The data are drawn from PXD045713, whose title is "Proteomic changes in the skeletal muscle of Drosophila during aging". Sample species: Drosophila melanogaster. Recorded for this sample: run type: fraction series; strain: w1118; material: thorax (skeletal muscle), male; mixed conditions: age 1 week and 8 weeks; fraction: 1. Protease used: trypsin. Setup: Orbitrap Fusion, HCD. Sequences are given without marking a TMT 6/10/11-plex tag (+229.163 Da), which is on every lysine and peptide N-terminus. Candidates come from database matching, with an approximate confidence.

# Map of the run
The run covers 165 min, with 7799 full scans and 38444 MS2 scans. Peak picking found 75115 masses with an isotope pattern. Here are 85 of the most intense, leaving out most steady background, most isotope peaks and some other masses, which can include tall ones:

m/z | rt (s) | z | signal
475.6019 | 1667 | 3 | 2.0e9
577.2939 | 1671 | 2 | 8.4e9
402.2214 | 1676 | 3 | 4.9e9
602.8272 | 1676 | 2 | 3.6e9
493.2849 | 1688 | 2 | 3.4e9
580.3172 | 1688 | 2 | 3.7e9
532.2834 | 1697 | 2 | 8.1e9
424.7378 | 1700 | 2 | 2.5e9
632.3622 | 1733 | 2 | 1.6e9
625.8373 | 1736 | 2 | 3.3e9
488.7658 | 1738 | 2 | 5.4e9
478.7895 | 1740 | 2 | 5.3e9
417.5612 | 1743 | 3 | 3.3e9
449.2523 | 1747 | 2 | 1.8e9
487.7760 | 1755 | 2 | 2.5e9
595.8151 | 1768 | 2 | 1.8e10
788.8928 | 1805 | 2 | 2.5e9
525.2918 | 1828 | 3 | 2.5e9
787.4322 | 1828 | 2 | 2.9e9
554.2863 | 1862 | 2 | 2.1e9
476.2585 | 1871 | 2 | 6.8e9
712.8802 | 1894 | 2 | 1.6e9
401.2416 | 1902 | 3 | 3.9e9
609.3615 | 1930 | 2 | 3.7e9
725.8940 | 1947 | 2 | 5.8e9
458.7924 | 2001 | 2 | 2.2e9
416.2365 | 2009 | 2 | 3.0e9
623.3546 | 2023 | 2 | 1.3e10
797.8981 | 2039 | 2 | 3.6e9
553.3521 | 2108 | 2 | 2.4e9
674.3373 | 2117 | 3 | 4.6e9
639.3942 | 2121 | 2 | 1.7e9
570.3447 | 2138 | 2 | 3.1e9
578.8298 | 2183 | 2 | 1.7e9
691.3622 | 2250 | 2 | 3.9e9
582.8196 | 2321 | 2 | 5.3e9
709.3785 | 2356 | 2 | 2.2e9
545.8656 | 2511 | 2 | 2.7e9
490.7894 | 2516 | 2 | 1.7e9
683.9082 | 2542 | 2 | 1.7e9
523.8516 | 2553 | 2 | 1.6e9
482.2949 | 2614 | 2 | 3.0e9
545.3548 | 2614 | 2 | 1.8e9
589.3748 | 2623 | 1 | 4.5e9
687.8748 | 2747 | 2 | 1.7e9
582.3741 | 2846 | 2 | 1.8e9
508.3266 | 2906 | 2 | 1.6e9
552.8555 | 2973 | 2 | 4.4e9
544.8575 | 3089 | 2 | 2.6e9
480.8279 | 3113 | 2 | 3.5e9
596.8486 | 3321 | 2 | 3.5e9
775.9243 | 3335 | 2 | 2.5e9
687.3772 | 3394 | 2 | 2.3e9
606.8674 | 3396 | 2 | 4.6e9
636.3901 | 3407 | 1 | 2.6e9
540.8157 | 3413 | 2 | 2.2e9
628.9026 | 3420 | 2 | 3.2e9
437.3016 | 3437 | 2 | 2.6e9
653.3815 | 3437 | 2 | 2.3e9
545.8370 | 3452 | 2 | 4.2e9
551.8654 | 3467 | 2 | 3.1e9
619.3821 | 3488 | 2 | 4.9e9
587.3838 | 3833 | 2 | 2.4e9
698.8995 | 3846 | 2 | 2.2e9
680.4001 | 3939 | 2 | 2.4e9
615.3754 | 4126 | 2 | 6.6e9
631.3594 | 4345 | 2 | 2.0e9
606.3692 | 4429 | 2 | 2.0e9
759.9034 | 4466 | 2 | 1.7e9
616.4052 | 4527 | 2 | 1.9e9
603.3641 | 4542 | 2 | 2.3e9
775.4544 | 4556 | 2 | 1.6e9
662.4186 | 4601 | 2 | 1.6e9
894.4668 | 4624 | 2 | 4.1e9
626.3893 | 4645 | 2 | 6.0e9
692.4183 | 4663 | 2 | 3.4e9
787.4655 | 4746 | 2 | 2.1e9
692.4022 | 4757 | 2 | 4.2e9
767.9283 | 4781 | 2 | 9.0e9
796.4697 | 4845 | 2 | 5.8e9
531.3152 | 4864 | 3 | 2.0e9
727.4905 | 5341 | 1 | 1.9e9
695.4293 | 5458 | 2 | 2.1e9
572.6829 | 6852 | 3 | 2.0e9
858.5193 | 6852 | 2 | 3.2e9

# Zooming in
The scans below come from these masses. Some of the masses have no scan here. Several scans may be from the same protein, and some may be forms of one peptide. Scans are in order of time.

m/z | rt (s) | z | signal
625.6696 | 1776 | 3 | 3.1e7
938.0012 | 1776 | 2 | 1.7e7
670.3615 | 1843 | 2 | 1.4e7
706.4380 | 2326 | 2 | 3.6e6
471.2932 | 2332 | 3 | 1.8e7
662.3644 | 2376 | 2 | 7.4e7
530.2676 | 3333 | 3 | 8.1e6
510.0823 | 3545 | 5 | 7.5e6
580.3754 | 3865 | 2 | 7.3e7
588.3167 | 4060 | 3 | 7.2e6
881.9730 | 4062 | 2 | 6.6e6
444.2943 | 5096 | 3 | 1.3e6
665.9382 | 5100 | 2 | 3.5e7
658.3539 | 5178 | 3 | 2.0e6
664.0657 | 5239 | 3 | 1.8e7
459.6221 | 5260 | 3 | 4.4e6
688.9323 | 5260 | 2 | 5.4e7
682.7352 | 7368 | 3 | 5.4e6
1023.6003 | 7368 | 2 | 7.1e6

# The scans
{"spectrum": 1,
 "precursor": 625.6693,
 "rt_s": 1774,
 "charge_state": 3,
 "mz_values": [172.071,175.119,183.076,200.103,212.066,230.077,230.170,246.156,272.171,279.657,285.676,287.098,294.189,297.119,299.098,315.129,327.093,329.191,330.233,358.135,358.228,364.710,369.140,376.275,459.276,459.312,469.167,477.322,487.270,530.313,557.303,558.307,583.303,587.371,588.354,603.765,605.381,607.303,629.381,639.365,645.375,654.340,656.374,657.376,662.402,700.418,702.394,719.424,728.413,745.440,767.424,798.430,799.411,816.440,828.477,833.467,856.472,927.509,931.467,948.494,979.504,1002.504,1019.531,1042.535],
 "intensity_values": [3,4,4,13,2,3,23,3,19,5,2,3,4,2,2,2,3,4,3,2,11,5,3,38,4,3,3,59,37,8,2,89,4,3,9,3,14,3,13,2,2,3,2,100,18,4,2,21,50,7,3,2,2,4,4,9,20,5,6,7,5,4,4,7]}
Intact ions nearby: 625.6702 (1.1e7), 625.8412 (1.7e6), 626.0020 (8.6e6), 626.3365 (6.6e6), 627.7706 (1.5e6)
Peak assignments: 172.07 (NG internal), 200.10 (AQ internal), 230.08 (DN internal), 230.17 (intact tag), 287.10 (DNG internal), 294.19 (y3-H2O++), 315.13 (QAD internal), 330.23 (a1), 358.14 (ADNG internal), 358.23 (b1), 376.28 (y1), 459.28 (a2), 459.31 (y2-H2O), 477.32 (y2), 487.27 (b2), 530.31 (a3), 558.31 (b3), 587.37 (y3-H2O), 588.35 (y3-NH3), 605.38 (y3), 629.38 (a4), 639.37 (b4-H2O), 645.38 (y4-NH3), 657.38 (b4), 662.40 (y4), 700.42 (a5), 702.39 (y5-NH3), 719.42 (y5), 728.41 (b5), 816.44 (y6-NH3), 828.48 (a6), 833.47 (y6), 856.47 (b6), 927.51 (b7), 931.47 (y7-NH3), 948.49 (y7), 1002.50 (y8-NH3), 1019.53 (y8), 1042.54 (b8)
Proposed peptides:
* QEAVAQADNGGQTK (very high)
Source protein: phosphatidate phosphatase (Lpin, Q8SXP0)
Likely also present: HTDAIPDPR [z=2] - 175.12 (y1), 272.17 (y2), 583.30 (b3), 654.34 (b4), 767.42 (b5), 979.50 (b7)

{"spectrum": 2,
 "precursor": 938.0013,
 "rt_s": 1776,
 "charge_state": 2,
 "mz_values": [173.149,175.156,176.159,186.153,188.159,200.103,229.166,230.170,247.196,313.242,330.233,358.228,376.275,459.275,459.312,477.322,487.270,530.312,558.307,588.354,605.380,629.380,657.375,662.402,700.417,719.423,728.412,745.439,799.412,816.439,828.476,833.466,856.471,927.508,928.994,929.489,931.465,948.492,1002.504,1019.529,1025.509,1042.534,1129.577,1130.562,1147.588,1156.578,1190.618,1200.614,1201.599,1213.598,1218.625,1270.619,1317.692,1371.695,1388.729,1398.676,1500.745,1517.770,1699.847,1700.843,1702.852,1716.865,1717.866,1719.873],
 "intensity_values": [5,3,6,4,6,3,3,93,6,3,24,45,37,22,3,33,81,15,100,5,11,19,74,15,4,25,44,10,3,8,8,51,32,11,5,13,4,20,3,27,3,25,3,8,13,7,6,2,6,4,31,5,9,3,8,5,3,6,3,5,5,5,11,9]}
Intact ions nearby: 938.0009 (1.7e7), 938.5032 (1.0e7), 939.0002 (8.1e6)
The same neutral mass as scan 1, in a different charge state and at about the same time. Recurring here: that scan's y1, y2, y3, y4, y5, y6, y7 and y8.
Peak assignments: 200.10 (AQ internal), 230.17 (intact tag), 330.23 (a1), 358.23 (b1), 376.28 (y1), 459.28 (a2), 459.31 (y2-H2O), 477.32 (y2), 487.27 (b2), 530.31 (a3), 558.31 (b3), 588.35 (y3-NH3), 605.38 (y3), 629.38 (a4), 657.38 (b4), 662.40 (y4), 700.42 (a5), 719.42 (y5), 728.41 (b5), 816.44 (y6-NH3), 828.48 (a6), 833.47 (y6), 856.47 (b6), 927.51 (b7), 928.99 (precursor-H2O++), 929.49 (precursor-NH3++), 931.47 (y7-NH3), 948.49 (y7), 1002.50 (y8-NH3), 1019.53 (y8), 1025.51 (b8-NH3), 1042.53 (b8), 1129.58 (y9-H2O), 1130.56 (y9-NH3), 1147.59 (y9), 1156.58 (b9), 1200.61 (y10-H2O), 1201.60 (y10-NH3), 1213.60 (b10), 1218.63 (y10), 1270.62 (b11), 1317.69 (y11), 1371.70 (y12-NH3), 1388.73 (y12), 1398.68 (b12), 1500.75 (y13-NH3), 1517.77 (y13)
Proposed peptides:
* QEAVAQADNGGQTK (very high)
Source protein: phosphatidate phosphatase (Lpin, Q8SXP0)

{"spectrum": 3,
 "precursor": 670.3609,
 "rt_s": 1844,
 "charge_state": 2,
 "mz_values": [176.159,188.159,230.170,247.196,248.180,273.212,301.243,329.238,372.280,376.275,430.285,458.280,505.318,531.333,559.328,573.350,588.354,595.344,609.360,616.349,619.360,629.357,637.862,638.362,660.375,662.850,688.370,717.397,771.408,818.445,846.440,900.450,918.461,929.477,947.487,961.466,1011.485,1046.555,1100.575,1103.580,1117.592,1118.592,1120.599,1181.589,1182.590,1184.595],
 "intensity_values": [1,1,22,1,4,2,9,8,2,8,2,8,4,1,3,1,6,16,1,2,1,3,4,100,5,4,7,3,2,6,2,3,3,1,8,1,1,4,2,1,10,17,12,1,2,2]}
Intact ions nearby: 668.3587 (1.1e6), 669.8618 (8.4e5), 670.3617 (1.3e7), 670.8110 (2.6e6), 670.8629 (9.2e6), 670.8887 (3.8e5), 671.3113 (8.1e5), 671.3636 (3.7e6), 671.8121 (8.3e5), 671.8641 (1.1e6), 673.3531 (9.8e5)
Peak assignments: 230.17 (intact tag), 301.24 (a1), 329.24 (b1), 376.28 (y1), 430.29 (a2), 458.28 (b2), 505.32 (y2), 531.33 (a3), 559.33 (b3), 588.35 (y3-CH4SO), 638.36 (precursor-CH4SO++), 660.38 (a4), 688.37 (b4), 717.40 (y4-CH4SO), 771.41 (b5-CH4SO), 818.45 (y5-CH4SO), 900.45 (b6-CH4SO), 947.49 (y6-CH4SO), 1011.49 (y6)
Proposed peptides:
* VETEM[Oxidation]EK (very high)
Source protein: IP07953p (CG13404, Q4V627)

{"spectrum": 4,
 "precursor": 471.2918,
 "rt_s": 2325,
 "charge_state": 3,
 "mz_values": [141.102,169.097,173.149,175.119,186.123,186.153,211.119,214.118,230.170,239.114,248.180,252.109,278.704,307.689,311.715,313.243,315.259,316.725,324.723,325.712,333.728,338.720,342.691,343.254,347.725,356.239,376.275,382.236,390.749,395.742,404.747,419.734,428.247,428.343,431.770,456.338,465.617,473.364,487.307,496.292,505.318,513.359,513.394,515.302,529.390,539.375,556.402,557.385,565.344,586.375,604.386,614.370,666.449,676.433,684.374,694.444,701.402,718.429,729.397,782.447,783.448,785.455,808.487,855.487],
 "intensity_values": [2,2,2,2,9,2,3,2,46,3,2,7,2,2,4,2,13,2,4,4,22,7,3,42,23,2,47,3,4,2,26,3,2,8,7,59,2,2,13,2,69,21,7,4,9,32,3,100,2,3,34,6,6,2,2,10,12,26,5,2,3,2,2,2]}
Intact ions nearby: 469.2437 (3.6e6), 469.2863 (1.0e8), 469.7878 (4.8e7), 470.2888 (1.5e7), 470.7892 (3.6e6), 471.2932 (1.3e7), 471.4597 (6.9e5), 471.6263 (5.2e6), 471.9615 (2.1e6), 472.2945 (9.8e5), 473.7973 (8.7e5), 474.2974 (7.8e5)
Peak assignments: 186.12 (NV-CO internal), 211.12 (TH-CO internal), 214.12 (NV internal), 230.17 (intact tag), 239.11 (TH internal), 252.11 (HN internal), 315.26 (a1), 338.72 (b4-H2O++), 343.25 (b1), 347.73 (b4++), 376.28 (y1), 395.74 (b5-H2O++), 404.75 (b5++), 419.73 (y5-NH3++), 428.25 (y5++), 428.34 (a2), 456.34 (b2), 465.62 (precursor-NH3+++), 487.31 (y2-H2O), 505.32 (y2), 529.39 (a3), 539.38 (b3-H2O), 557.39 (b3), 586.38 (y3-H2O), 604.39 (y3), 666.45 (a4), 676.43 (b4-H2O), 694.44 (b4), 701.40 (y4-NH3), 718.43 (y4), 808.49 (b5), 855.49 (y5)
Proposed peptides:
* LITHNVEK (very high)
Source protein: GEO07594p1 (mRpS17, Q9W199)

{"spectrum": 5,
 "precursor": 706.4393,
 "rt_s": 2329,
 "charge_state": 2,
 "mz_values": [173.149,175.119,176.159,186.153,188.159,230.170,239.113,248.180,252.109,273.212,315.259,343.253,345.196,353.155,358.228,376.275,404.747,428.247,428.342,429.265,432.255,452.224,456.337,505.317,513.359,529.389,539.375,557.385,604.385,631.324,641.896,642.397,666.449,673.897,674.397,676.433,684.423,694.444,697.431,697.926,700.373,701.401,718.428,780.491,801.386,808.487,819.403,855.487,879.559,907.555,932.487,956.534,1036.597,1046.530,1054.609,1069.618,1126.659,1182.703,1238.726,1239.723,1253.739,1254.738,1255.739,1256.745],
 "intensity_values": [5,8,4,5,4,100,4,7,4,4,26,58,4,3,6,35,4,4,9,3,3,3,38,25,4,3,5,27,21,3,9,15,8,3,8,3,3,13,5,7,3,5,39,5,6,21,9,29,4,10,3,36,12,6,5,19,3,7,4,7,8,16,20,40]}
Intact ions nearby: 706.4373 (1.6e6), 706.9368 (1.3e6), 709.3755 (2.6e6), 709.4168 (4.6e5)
Same neutral mass as scan 4, in a different charge state and at about the same time. Shared peaks include scan 4's b5, b5++, y1, y2, y3, y4, y5 and y5++.
Peak assignments: 230.17 (intact tag), 239.11 (TH internal), 252.11 (HN internal), 315.26 (a1), 343.25 (b1), 353.16 (THN internal), 376.28 (y1), 404.75 (b5++), 428.25 (y5++), 428.34 (a2), 452.22 (THNV internal), 456.34 (b2), 505.32 (y2), 529.39 (a3), 539.38 (b3-H2O), 557.39 (b3), 604.39 (y3), 666.45 (a4), 676.43 (b4-H2O), 694.44 (b4), 697.43 (precursor-H2O++), 697.93 (precursor-NH3++), 701.40 (y4-NH3), 718.43 (y4), 780.49 (a5), 808.49 (b5), 855.49 (y5), 879.56 (a6), 907.56 (b6), 956.53 (y6), 1036.60 (b7), 1069.62 (y7)
Proposed peptides:
* LITHNVEK (very high)
Source protein: GEO07594p1 (mRpS17, Q9W199)

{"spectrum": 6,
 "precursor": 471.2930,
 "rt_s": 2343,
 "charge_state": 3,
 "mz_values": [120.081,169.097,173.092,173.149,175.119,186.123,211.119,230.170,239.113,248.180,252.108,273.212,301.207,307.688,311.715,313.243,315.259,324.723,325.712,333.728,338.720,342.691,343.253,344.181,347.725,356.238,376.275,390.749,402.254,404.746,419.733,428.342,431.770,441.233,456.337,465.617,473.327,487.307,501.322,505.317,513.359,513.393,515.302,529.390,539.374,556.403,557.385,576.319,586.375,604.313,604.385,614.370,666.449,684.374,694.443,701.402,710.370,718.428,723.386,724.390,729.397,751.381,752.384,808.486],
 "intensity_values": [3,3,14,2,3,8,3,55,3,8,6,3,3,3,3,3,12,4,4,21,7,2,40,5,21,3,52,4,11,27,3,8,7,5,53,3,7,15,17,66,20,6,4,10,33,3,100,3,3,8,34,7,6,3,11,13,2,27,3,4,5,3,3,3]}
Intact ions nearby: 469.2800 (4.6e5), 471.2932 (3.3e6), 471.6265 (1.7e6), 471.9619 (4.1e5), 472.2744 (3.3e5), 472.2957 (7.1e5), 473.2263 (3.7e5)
The same precursor as scan 4 and at about the same time. Recurring here: scan 4's b4, b4++, b5, b5++, y1, y2, y3 and y4.
Peak assignments: 211.12 (TH-CO internal), 230.17 (intact tag), 239.11 (TH internal), 252.11 (HN internal), 315.26 (a1), 338.72 (b4-H2O++), 343.25 (b1), 347.73 (b4++), 376.28 (y1), 404.75 (b5++), 419.73 (y5-NH3++), 428.34 (a2), 456.34 (b2), 465.62 (precursor-NH3+++), 487.31 (y2-H2O), 505.32 (y2), 529.39 (a3), 539.37 (b3-H2O), 557.39 (b3), 586.38 (y3-H2O), 604.39 (y3), 666.45 (a4), 694.44 (b4), 701.40 (y4-NH3), 718.43 (y4), 808.49 (b5)
Proposed peptides:
* LITHNVEK (very high)
Source protein: GEO07594p1 (mRpS17, Q9W199)

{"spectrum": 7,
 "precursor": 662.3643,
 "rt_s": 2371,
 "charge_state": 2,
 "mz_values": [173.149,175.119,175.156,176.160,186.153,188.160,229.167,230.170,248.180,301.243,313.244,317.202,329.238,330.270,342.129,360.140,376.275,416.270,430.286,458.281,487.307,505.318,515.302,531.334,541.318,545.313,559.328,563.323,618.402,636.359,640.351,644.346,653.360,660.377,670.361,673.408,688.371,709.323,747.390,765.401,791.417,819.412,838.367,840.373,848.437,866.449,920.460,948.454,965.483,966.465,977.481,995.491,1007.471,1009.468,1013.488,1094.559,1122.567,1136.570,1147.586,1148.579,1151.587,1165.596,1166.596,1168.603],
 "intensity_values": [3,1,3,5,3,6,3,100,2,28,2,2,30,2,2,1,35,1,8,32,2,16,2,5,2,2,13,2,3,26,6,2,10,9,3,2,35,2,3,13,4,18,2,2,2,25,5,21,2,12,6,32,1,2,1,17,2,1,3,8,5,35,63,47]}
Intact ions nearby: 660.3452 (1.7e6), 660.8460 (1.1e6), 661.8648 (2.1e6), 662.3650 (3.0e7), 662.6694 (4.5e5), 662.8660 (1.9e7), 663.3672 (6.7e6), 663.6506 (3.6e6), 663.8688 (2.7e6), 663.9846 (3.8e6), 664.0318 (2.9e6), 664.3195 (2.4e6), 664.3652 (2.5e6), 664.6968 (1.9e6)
Against scan 3, the neutral mass is about 15.99 Da lighter. The peaks in common include that scan's b1, b2, b3, b4, y1 and y2. Moved by the same mass: that scan's y6 to 995.49.
Peak assignments: 230.17 (intact tag), 301.24 (a1), 329.24 (b1), 342.13 (ETE-H2O internal), 360.14 (ETE internal), 376.28 (y1), 430.29 (a2), 458.28 (b2), 487.31 (y2-H2O), 505.32 (y2), 531.33 (a3), 541.32 (b3-H2O), 559.33 (b3), 636.36 (y3), 653.36 (precursor-H2O++), 660.38 (a4), 670.36 (b4-H2O), 688.37 (b4), 747.39 (y4-H2O), 765.40 (y4), 791.42 (a5), 819.41 (b5), 848.44 (y5-H2O), 866.45 (y5), 920.46 (a6), 948.45 (b6), 977.48 (y6-H2O), 995.49 (y6)
Proposed peptides:
* VETEMEK (very high)
Source protein: IP07953p (CG13404, Q4V627)

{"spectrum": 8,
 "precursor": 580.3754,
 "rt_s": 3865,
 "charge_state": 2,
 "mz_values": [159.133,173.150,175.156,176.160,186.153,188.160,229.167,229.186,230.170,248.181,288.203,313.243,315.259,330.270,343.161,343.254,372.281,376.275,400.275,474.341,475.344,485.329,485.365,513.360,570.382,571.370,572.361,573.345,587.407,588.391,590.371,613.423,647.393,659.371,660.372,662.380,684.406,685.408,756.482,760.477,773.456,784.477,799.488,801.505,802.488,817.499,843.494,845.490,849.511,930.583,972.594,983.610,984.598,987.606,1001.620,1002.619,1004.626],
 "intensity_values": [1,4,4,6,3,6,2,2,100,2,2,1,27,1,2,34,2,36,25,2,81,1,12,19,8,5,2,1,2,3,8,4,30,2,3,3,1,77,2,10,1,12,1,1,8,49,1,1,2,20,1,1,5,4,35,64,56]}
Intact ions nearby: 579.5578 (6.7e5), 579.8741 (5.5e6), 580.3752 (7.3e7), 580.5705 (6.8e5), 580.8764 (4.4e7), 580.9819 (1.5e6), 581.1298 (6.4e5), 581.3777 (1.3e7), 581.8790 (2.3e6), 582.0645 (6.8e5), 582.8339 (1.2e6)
Peak assignments: 230.17 (intact tag), 315.26 (a1), 343.16 (GLGD internal), 343.25 (b1), 372.28 (a2), 376.28 (y1), 400.28 (b2), 475.34 (y2), 485.37 (a3), 513.36 (b3), 570.38 (b4), 571.37 (precursor-H2O++), 572.36 (y3-H2O), 573.35 (y3-NH3), 590.37 (y3), 647.39 (y4), 685.41 (b5), 756.48 (a6), 760.48 (y5), 784.48 (b6), 799.49 (y6-H2O), 817.50 (y6)
Proposed peptides:
* LGLGDVK (very high)
Source protein: Regulator of chromosome condensation (Rcc1, P25171)

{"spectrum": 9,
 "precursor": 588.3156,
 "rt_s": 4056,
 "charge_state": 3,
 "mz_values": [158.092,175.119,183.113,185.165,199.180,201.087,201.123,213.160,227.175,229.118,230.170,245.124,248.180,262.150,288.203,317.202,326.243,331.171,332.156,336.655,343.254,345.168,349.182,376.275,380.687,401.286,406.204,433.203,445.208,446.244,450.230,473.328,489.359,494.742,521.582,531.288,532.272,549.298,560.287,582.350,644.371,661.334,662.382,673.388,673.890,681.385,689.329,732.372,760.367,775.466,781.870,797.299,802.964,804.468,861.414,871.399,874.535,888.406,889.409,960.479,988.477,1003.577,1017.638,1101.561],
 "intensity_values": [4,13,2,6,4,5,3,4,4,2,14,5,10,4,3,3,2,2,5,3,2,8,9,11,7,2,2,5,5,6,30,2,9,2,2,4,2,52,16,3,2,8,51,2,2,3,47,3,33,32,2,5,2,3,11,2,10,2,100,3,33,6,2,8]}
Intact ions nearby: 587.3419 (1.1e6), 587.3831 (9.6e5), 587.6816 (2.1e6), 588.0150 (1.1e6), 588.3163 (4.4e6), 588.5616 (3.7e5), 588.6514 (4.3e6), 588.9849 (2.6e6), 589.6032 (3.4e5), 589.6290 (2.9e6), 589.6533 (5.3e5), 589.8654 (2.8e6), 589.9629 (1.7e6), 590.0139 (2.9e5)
Peak assignments: 158.09 (y1-NH3), 175.12 (y1), 183.11 (VT-H2O internal), 185.17 (VL-CO internal), 199.18 (LL-CO internal), 201.09 (EA internal), 201.12 (VT internal), 213.16 (VL internal), 227.18 (LL internal), 229.12 (EV internal), 230.17 (intact tag), 245.12 (y2-NH3), 262.15 (y2), 317.20 (b1), 326.24 (VLL internal), 331.17 (y3-H2O), 332.16 (y3-NH3), 349.18 (y3), 433.20 (y4-NH3), 446.24 (b2), 450.23 (y4), 531.29 (y5-H2O), 532.27 (y5-NH3), 549.30 (y5), 560.29 (b3), 644.37 (y6-H2O), 661.33 (a4), 662.38 (y6), 689.33 (b4), 732.37 (a5), 760.37 (b5), 775.47 (y7), 861.41 (a6), 871.40 (b6-H2O), 874.54 (y8), 889.41 (b6), 960.48 (a7), 988.48 (b7), 1003.58 (y9), 1101.56 (b8)
Proposed peptides:
* SENEAEVLLVTSSR (very high)
Source protein: diphosphoinositol-polyphosphate diphosphatase (Aps, Q7JVG2)

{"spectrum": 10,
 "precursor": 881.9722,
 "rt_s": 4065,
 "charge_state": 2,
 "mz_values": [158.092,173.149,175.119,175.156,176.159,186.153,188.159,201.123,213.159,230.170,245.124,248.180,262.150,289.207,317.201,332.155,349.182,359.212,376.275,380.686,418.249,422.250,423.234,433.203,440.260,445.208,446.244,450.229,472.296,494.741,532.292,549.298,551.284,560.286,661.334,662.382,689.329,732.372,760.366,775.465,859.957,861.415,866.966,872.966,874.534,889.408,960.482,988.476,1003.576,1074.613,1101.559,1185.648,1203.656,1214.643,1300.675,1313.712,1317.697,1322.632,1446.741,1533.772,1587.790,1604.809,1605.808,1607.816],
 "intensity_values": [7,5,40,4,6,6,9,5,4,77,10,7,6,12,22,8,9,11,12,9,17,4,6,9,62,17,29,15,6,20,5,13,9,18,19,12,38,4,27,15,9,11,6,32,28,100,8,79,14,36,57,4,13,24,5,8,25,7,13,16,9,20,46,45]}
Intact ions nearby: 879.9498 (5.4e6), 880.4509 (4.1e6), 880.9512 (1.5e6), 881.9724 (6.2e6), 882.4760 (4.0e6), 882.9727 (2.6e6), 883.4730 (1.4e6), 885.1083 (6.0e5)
The same neutral mass as scan 9, in a different charge state and at about the same time. Recurring here: scan 9's y2, y3, y4, y5, y6, y7, y8 and y9.
Peak assignments: 158.09 (y1-NH3), 175.12 (y1), 201.12 (VT internal), 213.16 (VL internal), 230.17 (intact tag), 245.12 (y2-NH3), 262.15 (y2), 289.21 (a1), 317.20 (b1), 332.16 (y3-NH3), 349.18 (y3), 418.25 (a2), 433.20 (y4-NH3), 446.24 (b2), 450.23 (y4), 532.29 (a3), 549.30 (y5), 560.29 (b3), 661.33 (a4), 662.38 (y6), 689.33 (b4), 732.37 (a5), 760.37 (b5), 775.47 (y7), 861.42 (a6), 872.97 (precursor-H2O++), 874.53 (y8), 889.41 (b6), 960.48 (a7), 988.48 (b7), 1003.58 (y9), 1074.61 (y10), 1101.56 (b8), 1185.65 (y11-H2O), 1203.66 (y11), 1214.64 (b9), 1300.68 (y12-NH3), 1313.71 (b10), 1317.70 (y12), 1446.74 (y13)
Proposed peptides:
* SENEAEVLLVTSSR (very high)
Source protein: diphosphoinositol-polyphosphate diphosphatase (Aps, Q7JVG2)

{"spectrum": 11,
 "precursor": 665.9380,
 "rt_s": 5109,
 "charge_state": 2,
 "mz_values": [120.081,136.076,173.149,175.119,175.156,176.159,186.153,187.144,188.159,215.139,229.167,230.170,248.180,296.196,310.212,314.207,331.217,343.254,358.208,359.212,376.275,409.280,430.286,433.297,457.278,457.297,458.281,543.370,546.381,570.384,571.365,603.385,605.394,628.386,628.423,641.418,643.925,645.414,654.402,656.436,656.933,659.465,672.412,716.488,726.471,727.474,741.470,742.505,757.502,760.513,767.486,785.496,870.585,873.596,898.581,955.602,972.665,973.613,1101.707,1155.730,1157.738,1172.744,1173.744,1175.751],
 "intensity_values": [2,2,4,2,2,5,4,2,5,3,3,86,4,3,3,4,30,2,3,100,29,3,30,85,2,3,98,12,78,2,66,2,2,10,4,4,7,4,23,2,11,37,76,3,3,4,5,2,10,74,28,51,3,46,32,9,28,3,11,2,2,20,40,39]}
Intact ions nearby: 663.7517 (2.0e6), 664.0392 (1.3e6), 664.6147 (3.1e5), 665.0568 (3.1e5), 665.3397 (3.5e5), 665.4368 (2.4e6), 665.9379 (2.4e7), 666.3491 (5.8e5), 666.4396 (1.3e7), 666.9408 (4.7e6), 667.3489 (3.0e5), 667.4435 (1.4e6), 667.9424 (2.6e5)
Peak assignments: 187.14 (IT-CO internal), 215.14 (IT internal), 230.17 (intact tag), 296.20 (VIT-H2O internal), 314.21 (VIT internal), 331.22 (a1), 359.21 (b1), 376.28 (y1), 430.29 (a2), 433.30 (y2), 458.28 (b2), 543.37 (a3), 546.38 (y3), 571.37 (b3), 654.40 (b4-H2O), 656.93 (precursor-H2O++), 659.47 (y4), 672.41 (b4), 742.51 (y5-H2O), 757.50 (a5), 760.51 (y5), 767.49 (b5-H2O), 785.50 (b5), 870.59 (a6), 873.60 (y6), 898.58 (b6), 955.60 (b7), 972.67 (y7)
Proposed peptides:
* EVITIIGK (very high)
Source protein: Drosophila dodeca-satellite protein 1 (Dp1, Q9U982)

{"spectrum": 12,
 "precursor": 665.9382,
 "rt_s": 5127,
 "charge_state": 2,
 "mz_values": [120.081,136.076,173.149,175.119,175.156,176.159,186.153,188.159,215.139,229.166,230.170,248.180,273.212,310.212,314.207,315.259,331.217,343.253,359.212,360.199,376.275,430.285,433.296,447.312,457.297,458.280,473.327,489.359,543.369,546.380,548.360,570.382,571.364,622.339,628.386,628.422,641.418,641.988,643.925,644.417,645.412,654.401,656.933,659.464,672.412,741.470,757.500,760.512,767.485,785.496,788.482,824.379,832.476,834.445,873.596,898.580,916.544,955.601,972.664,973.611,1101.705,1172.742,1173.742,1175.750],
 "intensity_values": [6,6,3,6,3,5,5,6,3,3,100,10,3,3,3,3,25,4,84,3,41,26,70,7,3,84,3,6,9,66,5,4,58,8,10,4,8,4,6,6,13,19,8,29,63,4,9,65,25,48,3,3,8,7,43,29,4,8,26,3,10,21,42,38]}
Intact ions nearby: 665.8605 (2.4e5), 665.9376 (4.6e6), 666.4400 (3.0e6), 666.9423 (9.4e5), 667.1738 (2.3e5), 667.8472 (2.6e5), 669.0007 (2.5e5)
Same precursor as scan 11 and at about the same time. Recurring here: scan 11's b7, y1, y2, y3, y4, y5, y6 and y7.
Peak assignments: 215.14 (IT internal), 230.17 (intact tag), 314.21 (VIT internal), 331.22 (a1), 359.21 (b1), 376.28 (y1), 430.29 (a2), 433.30 (y2), 458.28 (b2), 543.37 (a3), 546.38 (y3), 571.36 (b3), 644.42 (a4), 654.40 (b4-H2O), 656.93 (precursor-H2O++), 659.46 (y4), 672.41 (b4), 757.50 (a5), 760.51 (y5), 767.49 (b5-H2O), 785.50 (b5), 873.60 (y6), 898.58 (b6), 955.60 (b7), 972.66 (y7)
Proposed peptides:
* EVITIIGK (very high)
Source protein: Drosophila dodeca-satellite protein 1 (Dp1, Q9U982)

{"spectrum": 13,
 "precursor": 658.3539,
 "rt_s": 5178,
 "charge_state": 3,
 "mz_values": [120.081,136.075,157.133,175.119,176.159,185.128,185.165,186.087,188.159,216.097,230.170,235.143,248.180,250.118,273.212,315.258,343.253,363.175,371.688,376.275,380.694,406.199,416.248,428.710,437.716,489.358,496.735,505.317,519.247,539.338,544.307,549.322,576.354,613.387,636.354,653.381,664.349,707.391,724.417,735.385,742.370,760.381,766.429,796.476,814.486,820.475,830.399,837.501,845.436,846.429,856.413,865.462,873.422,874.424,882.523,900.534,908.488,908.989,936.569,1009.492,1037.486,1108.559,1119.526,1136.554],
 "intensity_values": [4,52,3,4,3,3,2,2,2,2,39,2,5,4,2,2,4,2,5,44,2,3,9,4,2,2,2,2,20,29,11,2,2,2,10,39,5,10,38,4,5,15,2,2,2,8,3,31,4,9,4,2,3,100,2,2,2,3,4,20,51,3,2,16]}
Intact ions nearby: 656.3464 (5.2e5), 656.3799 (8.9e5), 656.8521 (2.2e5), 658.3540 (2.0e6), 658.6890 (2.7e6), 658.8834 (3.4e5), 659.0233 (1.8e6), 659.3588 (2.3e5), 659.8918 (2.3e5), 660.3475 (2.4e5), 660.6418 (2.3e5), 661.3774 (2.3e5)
Peak assignments: 136.08 (immonium Y), 157.13 (LA-CO internal), 185.13 (LA internal), 186.09 (AN internal), 216.10 (TN internal), 230.17 (intact tag), 376.28 (y1), 416.25 (b1), 539.34 (y2), 544.31 (b2), 636.35 (y3-NH3), 653.38 (y3), 707.39 (y4-NH3), 724.42 (y4), 742.37 (b4-H2O), 760.38 (b4), 820.48 (y5-NH3), 837.50 (y5), 846.43 (a5), 856.41 (b5-H2O), 874.42 (b5), 936.57 (y6), 1009.49 (a6), 1037.49 (b6), 1108.56 (a7), 1119.53 (b7-NH3), 1136.55 (b7)
Proposed peptides:
* WQDTNYVLANYK (very high)
Source protein: RING finger protein unkempt (unk, Q86B79)

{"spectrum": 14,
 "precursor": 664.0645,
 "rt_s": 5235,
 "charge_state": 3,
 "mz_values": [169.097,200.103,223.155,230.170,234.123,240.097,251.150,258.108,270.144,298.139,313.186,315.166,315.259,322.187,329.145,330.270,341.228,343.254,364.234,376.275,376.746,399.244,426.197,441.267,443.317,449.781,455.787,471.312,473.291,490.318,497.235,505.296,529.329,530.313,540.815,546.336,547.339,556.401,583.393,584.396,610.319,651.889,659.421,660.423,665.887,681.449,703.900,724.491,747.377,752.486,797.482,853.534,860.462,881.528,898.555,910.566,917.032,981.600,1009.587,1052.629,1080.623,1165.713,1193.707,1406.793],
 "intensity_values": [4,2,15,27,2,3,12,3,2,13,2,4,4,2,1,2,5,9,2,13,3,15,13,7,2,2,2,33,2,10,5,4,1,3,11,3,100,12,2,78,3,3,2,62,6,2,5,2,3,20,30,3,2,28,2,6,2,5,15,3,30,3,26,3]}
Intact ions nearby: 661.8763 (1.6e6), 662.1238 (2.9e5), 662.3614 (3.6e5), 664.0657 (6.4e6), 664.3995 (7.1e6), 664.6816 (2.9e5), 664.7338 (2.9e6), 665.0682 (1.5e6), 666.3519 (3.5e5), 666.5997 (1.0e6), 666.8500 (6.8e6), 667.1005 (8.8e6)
Peak assignments: 169.10 (PA internal), 200.10 (QA internal), 223.16 (LH-CO internal), 230.17 (intact tag), 240.10 (EQ-H2O internal), 251.15 (LH internal), 258.11 (EQ internal), 298.14 (PAE internal), 313.19 (QAL internal), 315.26 (a1), 322.19 (ALH internal), 329.15 (AEQ internal), 343.25 (b1), 364.23 (LHI internal), 376.28 (y1), 399.24 (y5++), 426.20 (PAEQ internal), 443.32 (a2), 455.79 (y6++), 471.31 (b2), 473.29 (y2-NH3), 490.32 (y2), 497.24 (PAEQA internal), 529.33 (y3-H2O), 530.31 (y3-NH3), 547.34 (y3), 556.40 (a3), 584.40 (b3), 610.32 (PAEQAL internal), 660.42 (y4), 665.89 (b10++), 681.45 (b4), 703.90 (y11++), 724.49 (a5), 752.49 (b5), 797.48 (y5), 853.53 (a6), 881.53 (b6), 910.57 (y6), 981.60 (y7), 1009.59 (b7), 1052.63 (a8), 1080.62 (b8), 1165.71 (a9), 1193.71 (b9), 1406.79 (y11)
Proposed peptides:
* LQIPAEQALHIGNK (very high)
Source protein: IP08228p (CG15912, Q4V6J9)

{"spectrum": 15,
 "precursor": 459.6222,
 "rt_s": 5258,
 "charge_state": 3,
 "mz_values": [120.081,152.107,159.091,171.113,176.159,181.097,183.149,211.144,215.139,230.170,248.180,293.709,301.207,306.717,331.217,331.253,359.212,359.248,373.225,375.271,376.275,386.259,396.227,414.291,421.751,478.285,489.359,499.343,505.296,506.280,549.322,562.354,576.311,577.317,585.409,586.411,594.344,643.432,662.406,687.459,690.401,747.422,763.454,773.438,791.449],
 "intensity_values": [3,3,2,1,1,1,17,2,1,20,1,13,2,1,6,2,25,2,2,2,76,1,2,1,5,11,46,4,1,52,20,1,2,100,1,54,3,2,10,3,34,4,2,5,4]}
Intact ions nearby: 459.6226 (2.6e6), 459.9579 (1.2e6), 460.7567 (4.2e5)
Peak assignments: 120.08 (immonium F), 183.15 (PI-CO internal), 211.14 (PI internal), 215.14 (LT internal), 230.17 (intact tag), 293.71 (y3++), 331.22 (a1), 359.21 (b1), 359.25 (y1-NH3), 376.28 (y1), 478.29 (a2), 489.36 (y2), 506.28 (b2), 549.32 (a3), 577.32 (b3), 586.41 (y3), 662.41 (a4), 687.46 (y4), 690.40 (b4), 763.45 (a5), 773.44 (b5-H2O), 791.45 (b5)
Proposed peptides:
* EFALTPIK (very high)
Source protein: Regulator of chromosome condensation (Rcc1, P25171)

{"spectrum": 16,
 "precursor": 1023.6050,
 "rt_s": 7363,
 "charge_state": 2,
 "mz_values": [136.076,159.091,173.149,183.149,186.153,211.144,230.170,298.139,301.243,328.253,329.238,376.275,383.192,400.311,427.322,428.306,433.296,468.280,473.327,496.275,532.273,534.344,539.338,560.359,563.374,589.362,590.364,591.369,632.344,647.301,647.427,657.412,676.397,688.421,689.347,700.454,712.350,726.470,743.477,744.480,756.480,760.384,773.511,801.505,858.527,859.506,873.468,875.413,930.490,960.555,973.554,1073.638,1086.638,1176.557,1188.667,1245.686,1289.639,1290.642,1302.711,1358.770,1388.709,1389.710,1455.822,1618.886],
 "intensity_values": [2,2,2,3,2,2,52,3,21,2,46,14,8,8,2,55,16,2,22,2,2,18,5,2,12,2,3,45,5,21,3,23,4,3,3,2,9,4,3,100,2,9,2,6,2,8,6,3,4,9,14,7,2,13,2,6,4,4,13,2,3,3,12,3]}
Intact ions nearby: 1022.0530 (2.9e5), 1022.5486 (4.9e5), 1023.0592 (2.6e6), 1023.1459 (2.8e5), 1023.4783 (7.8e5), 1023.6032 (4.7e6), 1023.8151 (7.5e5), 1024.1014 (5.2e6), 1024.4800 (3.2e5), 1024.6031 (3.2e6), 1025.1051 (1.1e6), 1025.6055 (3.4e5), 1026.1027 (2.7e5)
Peak assignments: 136.08 (immonium Y), 183.15 (PL-CO internal), 211.14 (PL internal), 230.17 (intact tag), 301.24 (a1), 329.24 (b1), 376.28 (y1), 383.19 (PLGD internal), 400.31 (a2), 428.31 (b2), 433.30 (y2), 496.28 (PLGDI internal), 534.34 (y3), 563.37 (a3), 591.37 (b3), 647.43 (y4), 688.42 (b4), 726.47 (y5-H2O), 744.48 (y5), 773.51 (a5), 801.51 (b5), 858.53 (b6), 859.51 (y6), 960.56 (y7), 973.55 (b7), 1073.64 (y8), 1086.64 (b8), 1188.67 (y9), 1245.69 (y10), 1302.71 (b10), 1358.77 (y11), 1455.82 (y12), 1618.89 (y13)
Proposed peptides:
* VVYPLGDITDPLTGK (high)
Source protein: GEO07594p1 (mRpS17, Q9W199)
Likely also present: GMNDLLGMDLVPSPK [z=2] - 473.33 (y2), 532.27 (b3), 560.36 (y3), 647.30 (b4), 657.41 (y4), 756.48 (y5), 760.38 (b5), 873.47 (b6), 930.49 (b7), 1176.56 (b9), 1289.64 (b10), 1388.71 (b11)

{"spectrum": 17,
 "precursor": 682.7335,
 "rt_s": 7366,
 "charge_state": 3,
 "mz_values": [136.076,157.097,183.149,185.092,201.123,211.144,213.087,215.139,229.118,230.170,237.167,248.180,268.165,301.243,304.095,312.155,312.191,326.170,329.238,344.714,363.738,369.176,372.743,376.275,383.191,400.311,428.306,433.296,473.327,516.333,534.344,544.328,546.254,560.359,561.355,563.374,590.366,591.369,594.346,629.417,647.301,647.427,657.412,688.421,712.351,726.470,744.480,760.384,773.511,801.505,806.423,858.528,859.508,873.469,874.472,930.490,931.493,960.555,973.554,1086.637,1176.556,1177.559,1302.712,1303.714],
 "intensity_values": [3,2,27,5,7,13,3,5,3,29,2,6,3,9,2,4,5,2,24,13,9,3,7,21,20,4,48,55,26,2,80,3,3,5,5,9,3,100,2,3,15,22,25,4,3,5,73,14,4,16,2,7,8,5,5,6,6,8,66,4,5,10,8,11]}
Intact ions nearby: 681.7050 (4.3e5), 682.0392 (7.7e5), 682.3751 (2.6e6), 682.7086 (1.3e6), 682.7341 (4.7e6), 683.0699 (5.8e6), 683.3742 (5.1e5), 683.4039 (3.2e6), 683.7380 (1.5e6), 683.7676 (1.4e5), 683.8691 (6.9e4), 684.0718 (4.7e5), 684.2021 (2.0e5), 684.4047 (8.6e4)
Same neutral mass as scan 16, in a different charge state and at about the same time. Recurring here: that scan's b10, y1, y2, y3, y4, y5, y6 and y7.
Peak assignments: 136.08 (immonium Y), 183.15 (PL-CO internal), 185.09 (DP-CO internal), 201.12 (DI-CO internal), 211.14 (PL internal), 213.09 (DP internal), 215.14 (IT internal), 229.12 (DI internal), 230.17 (intact tag), 268.17 (PLG internal), 301.24 (a1), 312.19 (PLT internal), 326.17 (DPL internal), 329.24 (b1), 363.74 (y5-H2O++), 372.74 (y5++), 376.28 (y1), 383.19 (PLGD internal), 400.31 (a2), 428.31 (b2), 433.30 (y2), 516.33 (y3-H2O), 534.34 (y3), 563.37 (a3), 591.37 (b3), 629.42 (y4-H2O), 647.43 (y4), 688.42 (b4), 726.47 (y5-H2O), 744.48 (y5), 773.51 (a5), 801.51 (b5), 858.53 (b6), 859.51 (y6), 960.56 (y7), 973.55 (b7), 1086.64 (b8), 1302.71 (b10), 1303.71 (b10 M+1)
Proposed peptides:
* VVYPLGDITDPLTGK (very high)
Source protein: GEO07594p1 (mRpS17, Q9W199)
Likely also present: GMNDLLGMDLVPSPK [z=3] - 473.33 (y2), 560.36 (y3), 647.30 (b4), 657.41 (y4), 760.38 (b5), 873.47 (b6), 930.49 (b7), 1176.56 (b9)

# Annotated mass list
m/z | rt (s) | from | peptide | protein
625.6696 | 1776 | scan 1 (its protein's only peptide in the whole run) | QEAVAQADNGGQTK | Lpin (rests on one peptide)
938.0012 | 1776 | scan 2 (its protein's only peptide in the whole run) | QEAVAQADNGGQTK | Lpin (rests on one peptide)
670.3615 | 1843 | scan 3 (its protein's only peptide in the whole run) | VETEM[Oxidation]EK | IP07953p (Q4V627) (rests on one peptide)
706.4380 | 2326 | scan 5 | LITHNVEK | mRpS17
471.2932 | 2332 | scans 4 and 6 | LITHNVEK | mRpS17
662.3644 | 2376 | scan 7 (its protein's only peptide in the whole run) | VETEMEK | IP07953p (Q4V627) (rests on one peptide)
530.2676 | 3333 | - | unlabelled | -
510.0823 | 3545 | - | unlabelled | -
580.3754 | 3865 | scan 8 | LGLGDVK | Rcc1
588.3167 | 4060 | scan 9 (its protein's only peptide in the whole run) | SENEAEVLLVTSSR | Aps (rests on one peptide)
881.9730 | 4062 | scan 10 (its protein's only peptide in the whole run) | SENEAEVLLVTSSR | Aps (rests on one peptide)
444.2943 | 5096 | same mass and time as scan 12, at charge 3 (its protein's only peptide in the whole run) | EVITIIGK | Dp1 (rests on one peptide)
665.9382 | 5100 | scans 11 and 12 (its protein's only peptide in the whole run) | EVITIIGK | Dp1 (rests on one peptide)
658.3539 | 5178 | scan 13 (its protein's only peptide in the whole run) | WQDTNYVLANYK | unk (rests on one peptide)
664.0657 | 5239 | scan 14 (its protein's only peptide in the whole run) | LQIPAEQALHIGNK | IP08228p (Q4V6J9) (rests on one peptide)
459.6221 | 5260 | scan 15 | EFALTPIK | Rcc1
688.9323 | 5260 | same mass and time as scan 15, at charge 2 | EFALTPIK | Rcc1
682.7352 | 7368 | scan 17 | VVYPLGDITDPLTGK | mRpS17
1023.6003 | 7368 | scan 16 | VVYPLGDITDPLTGK | mRpS17

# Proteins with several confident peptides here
- Scans 4, 5, 6, 16 and 17: 2 peptides of GEO07594p1 (mRpS17, Q9W199). These scans cover residues 71-93 of its 155 residues.
- Scans 8 and 15: 2 peptides of Regulator of chromosome condensation (Rcc1, P25171). These scans cover residues 282-289 and 325-331 of its 547 residues.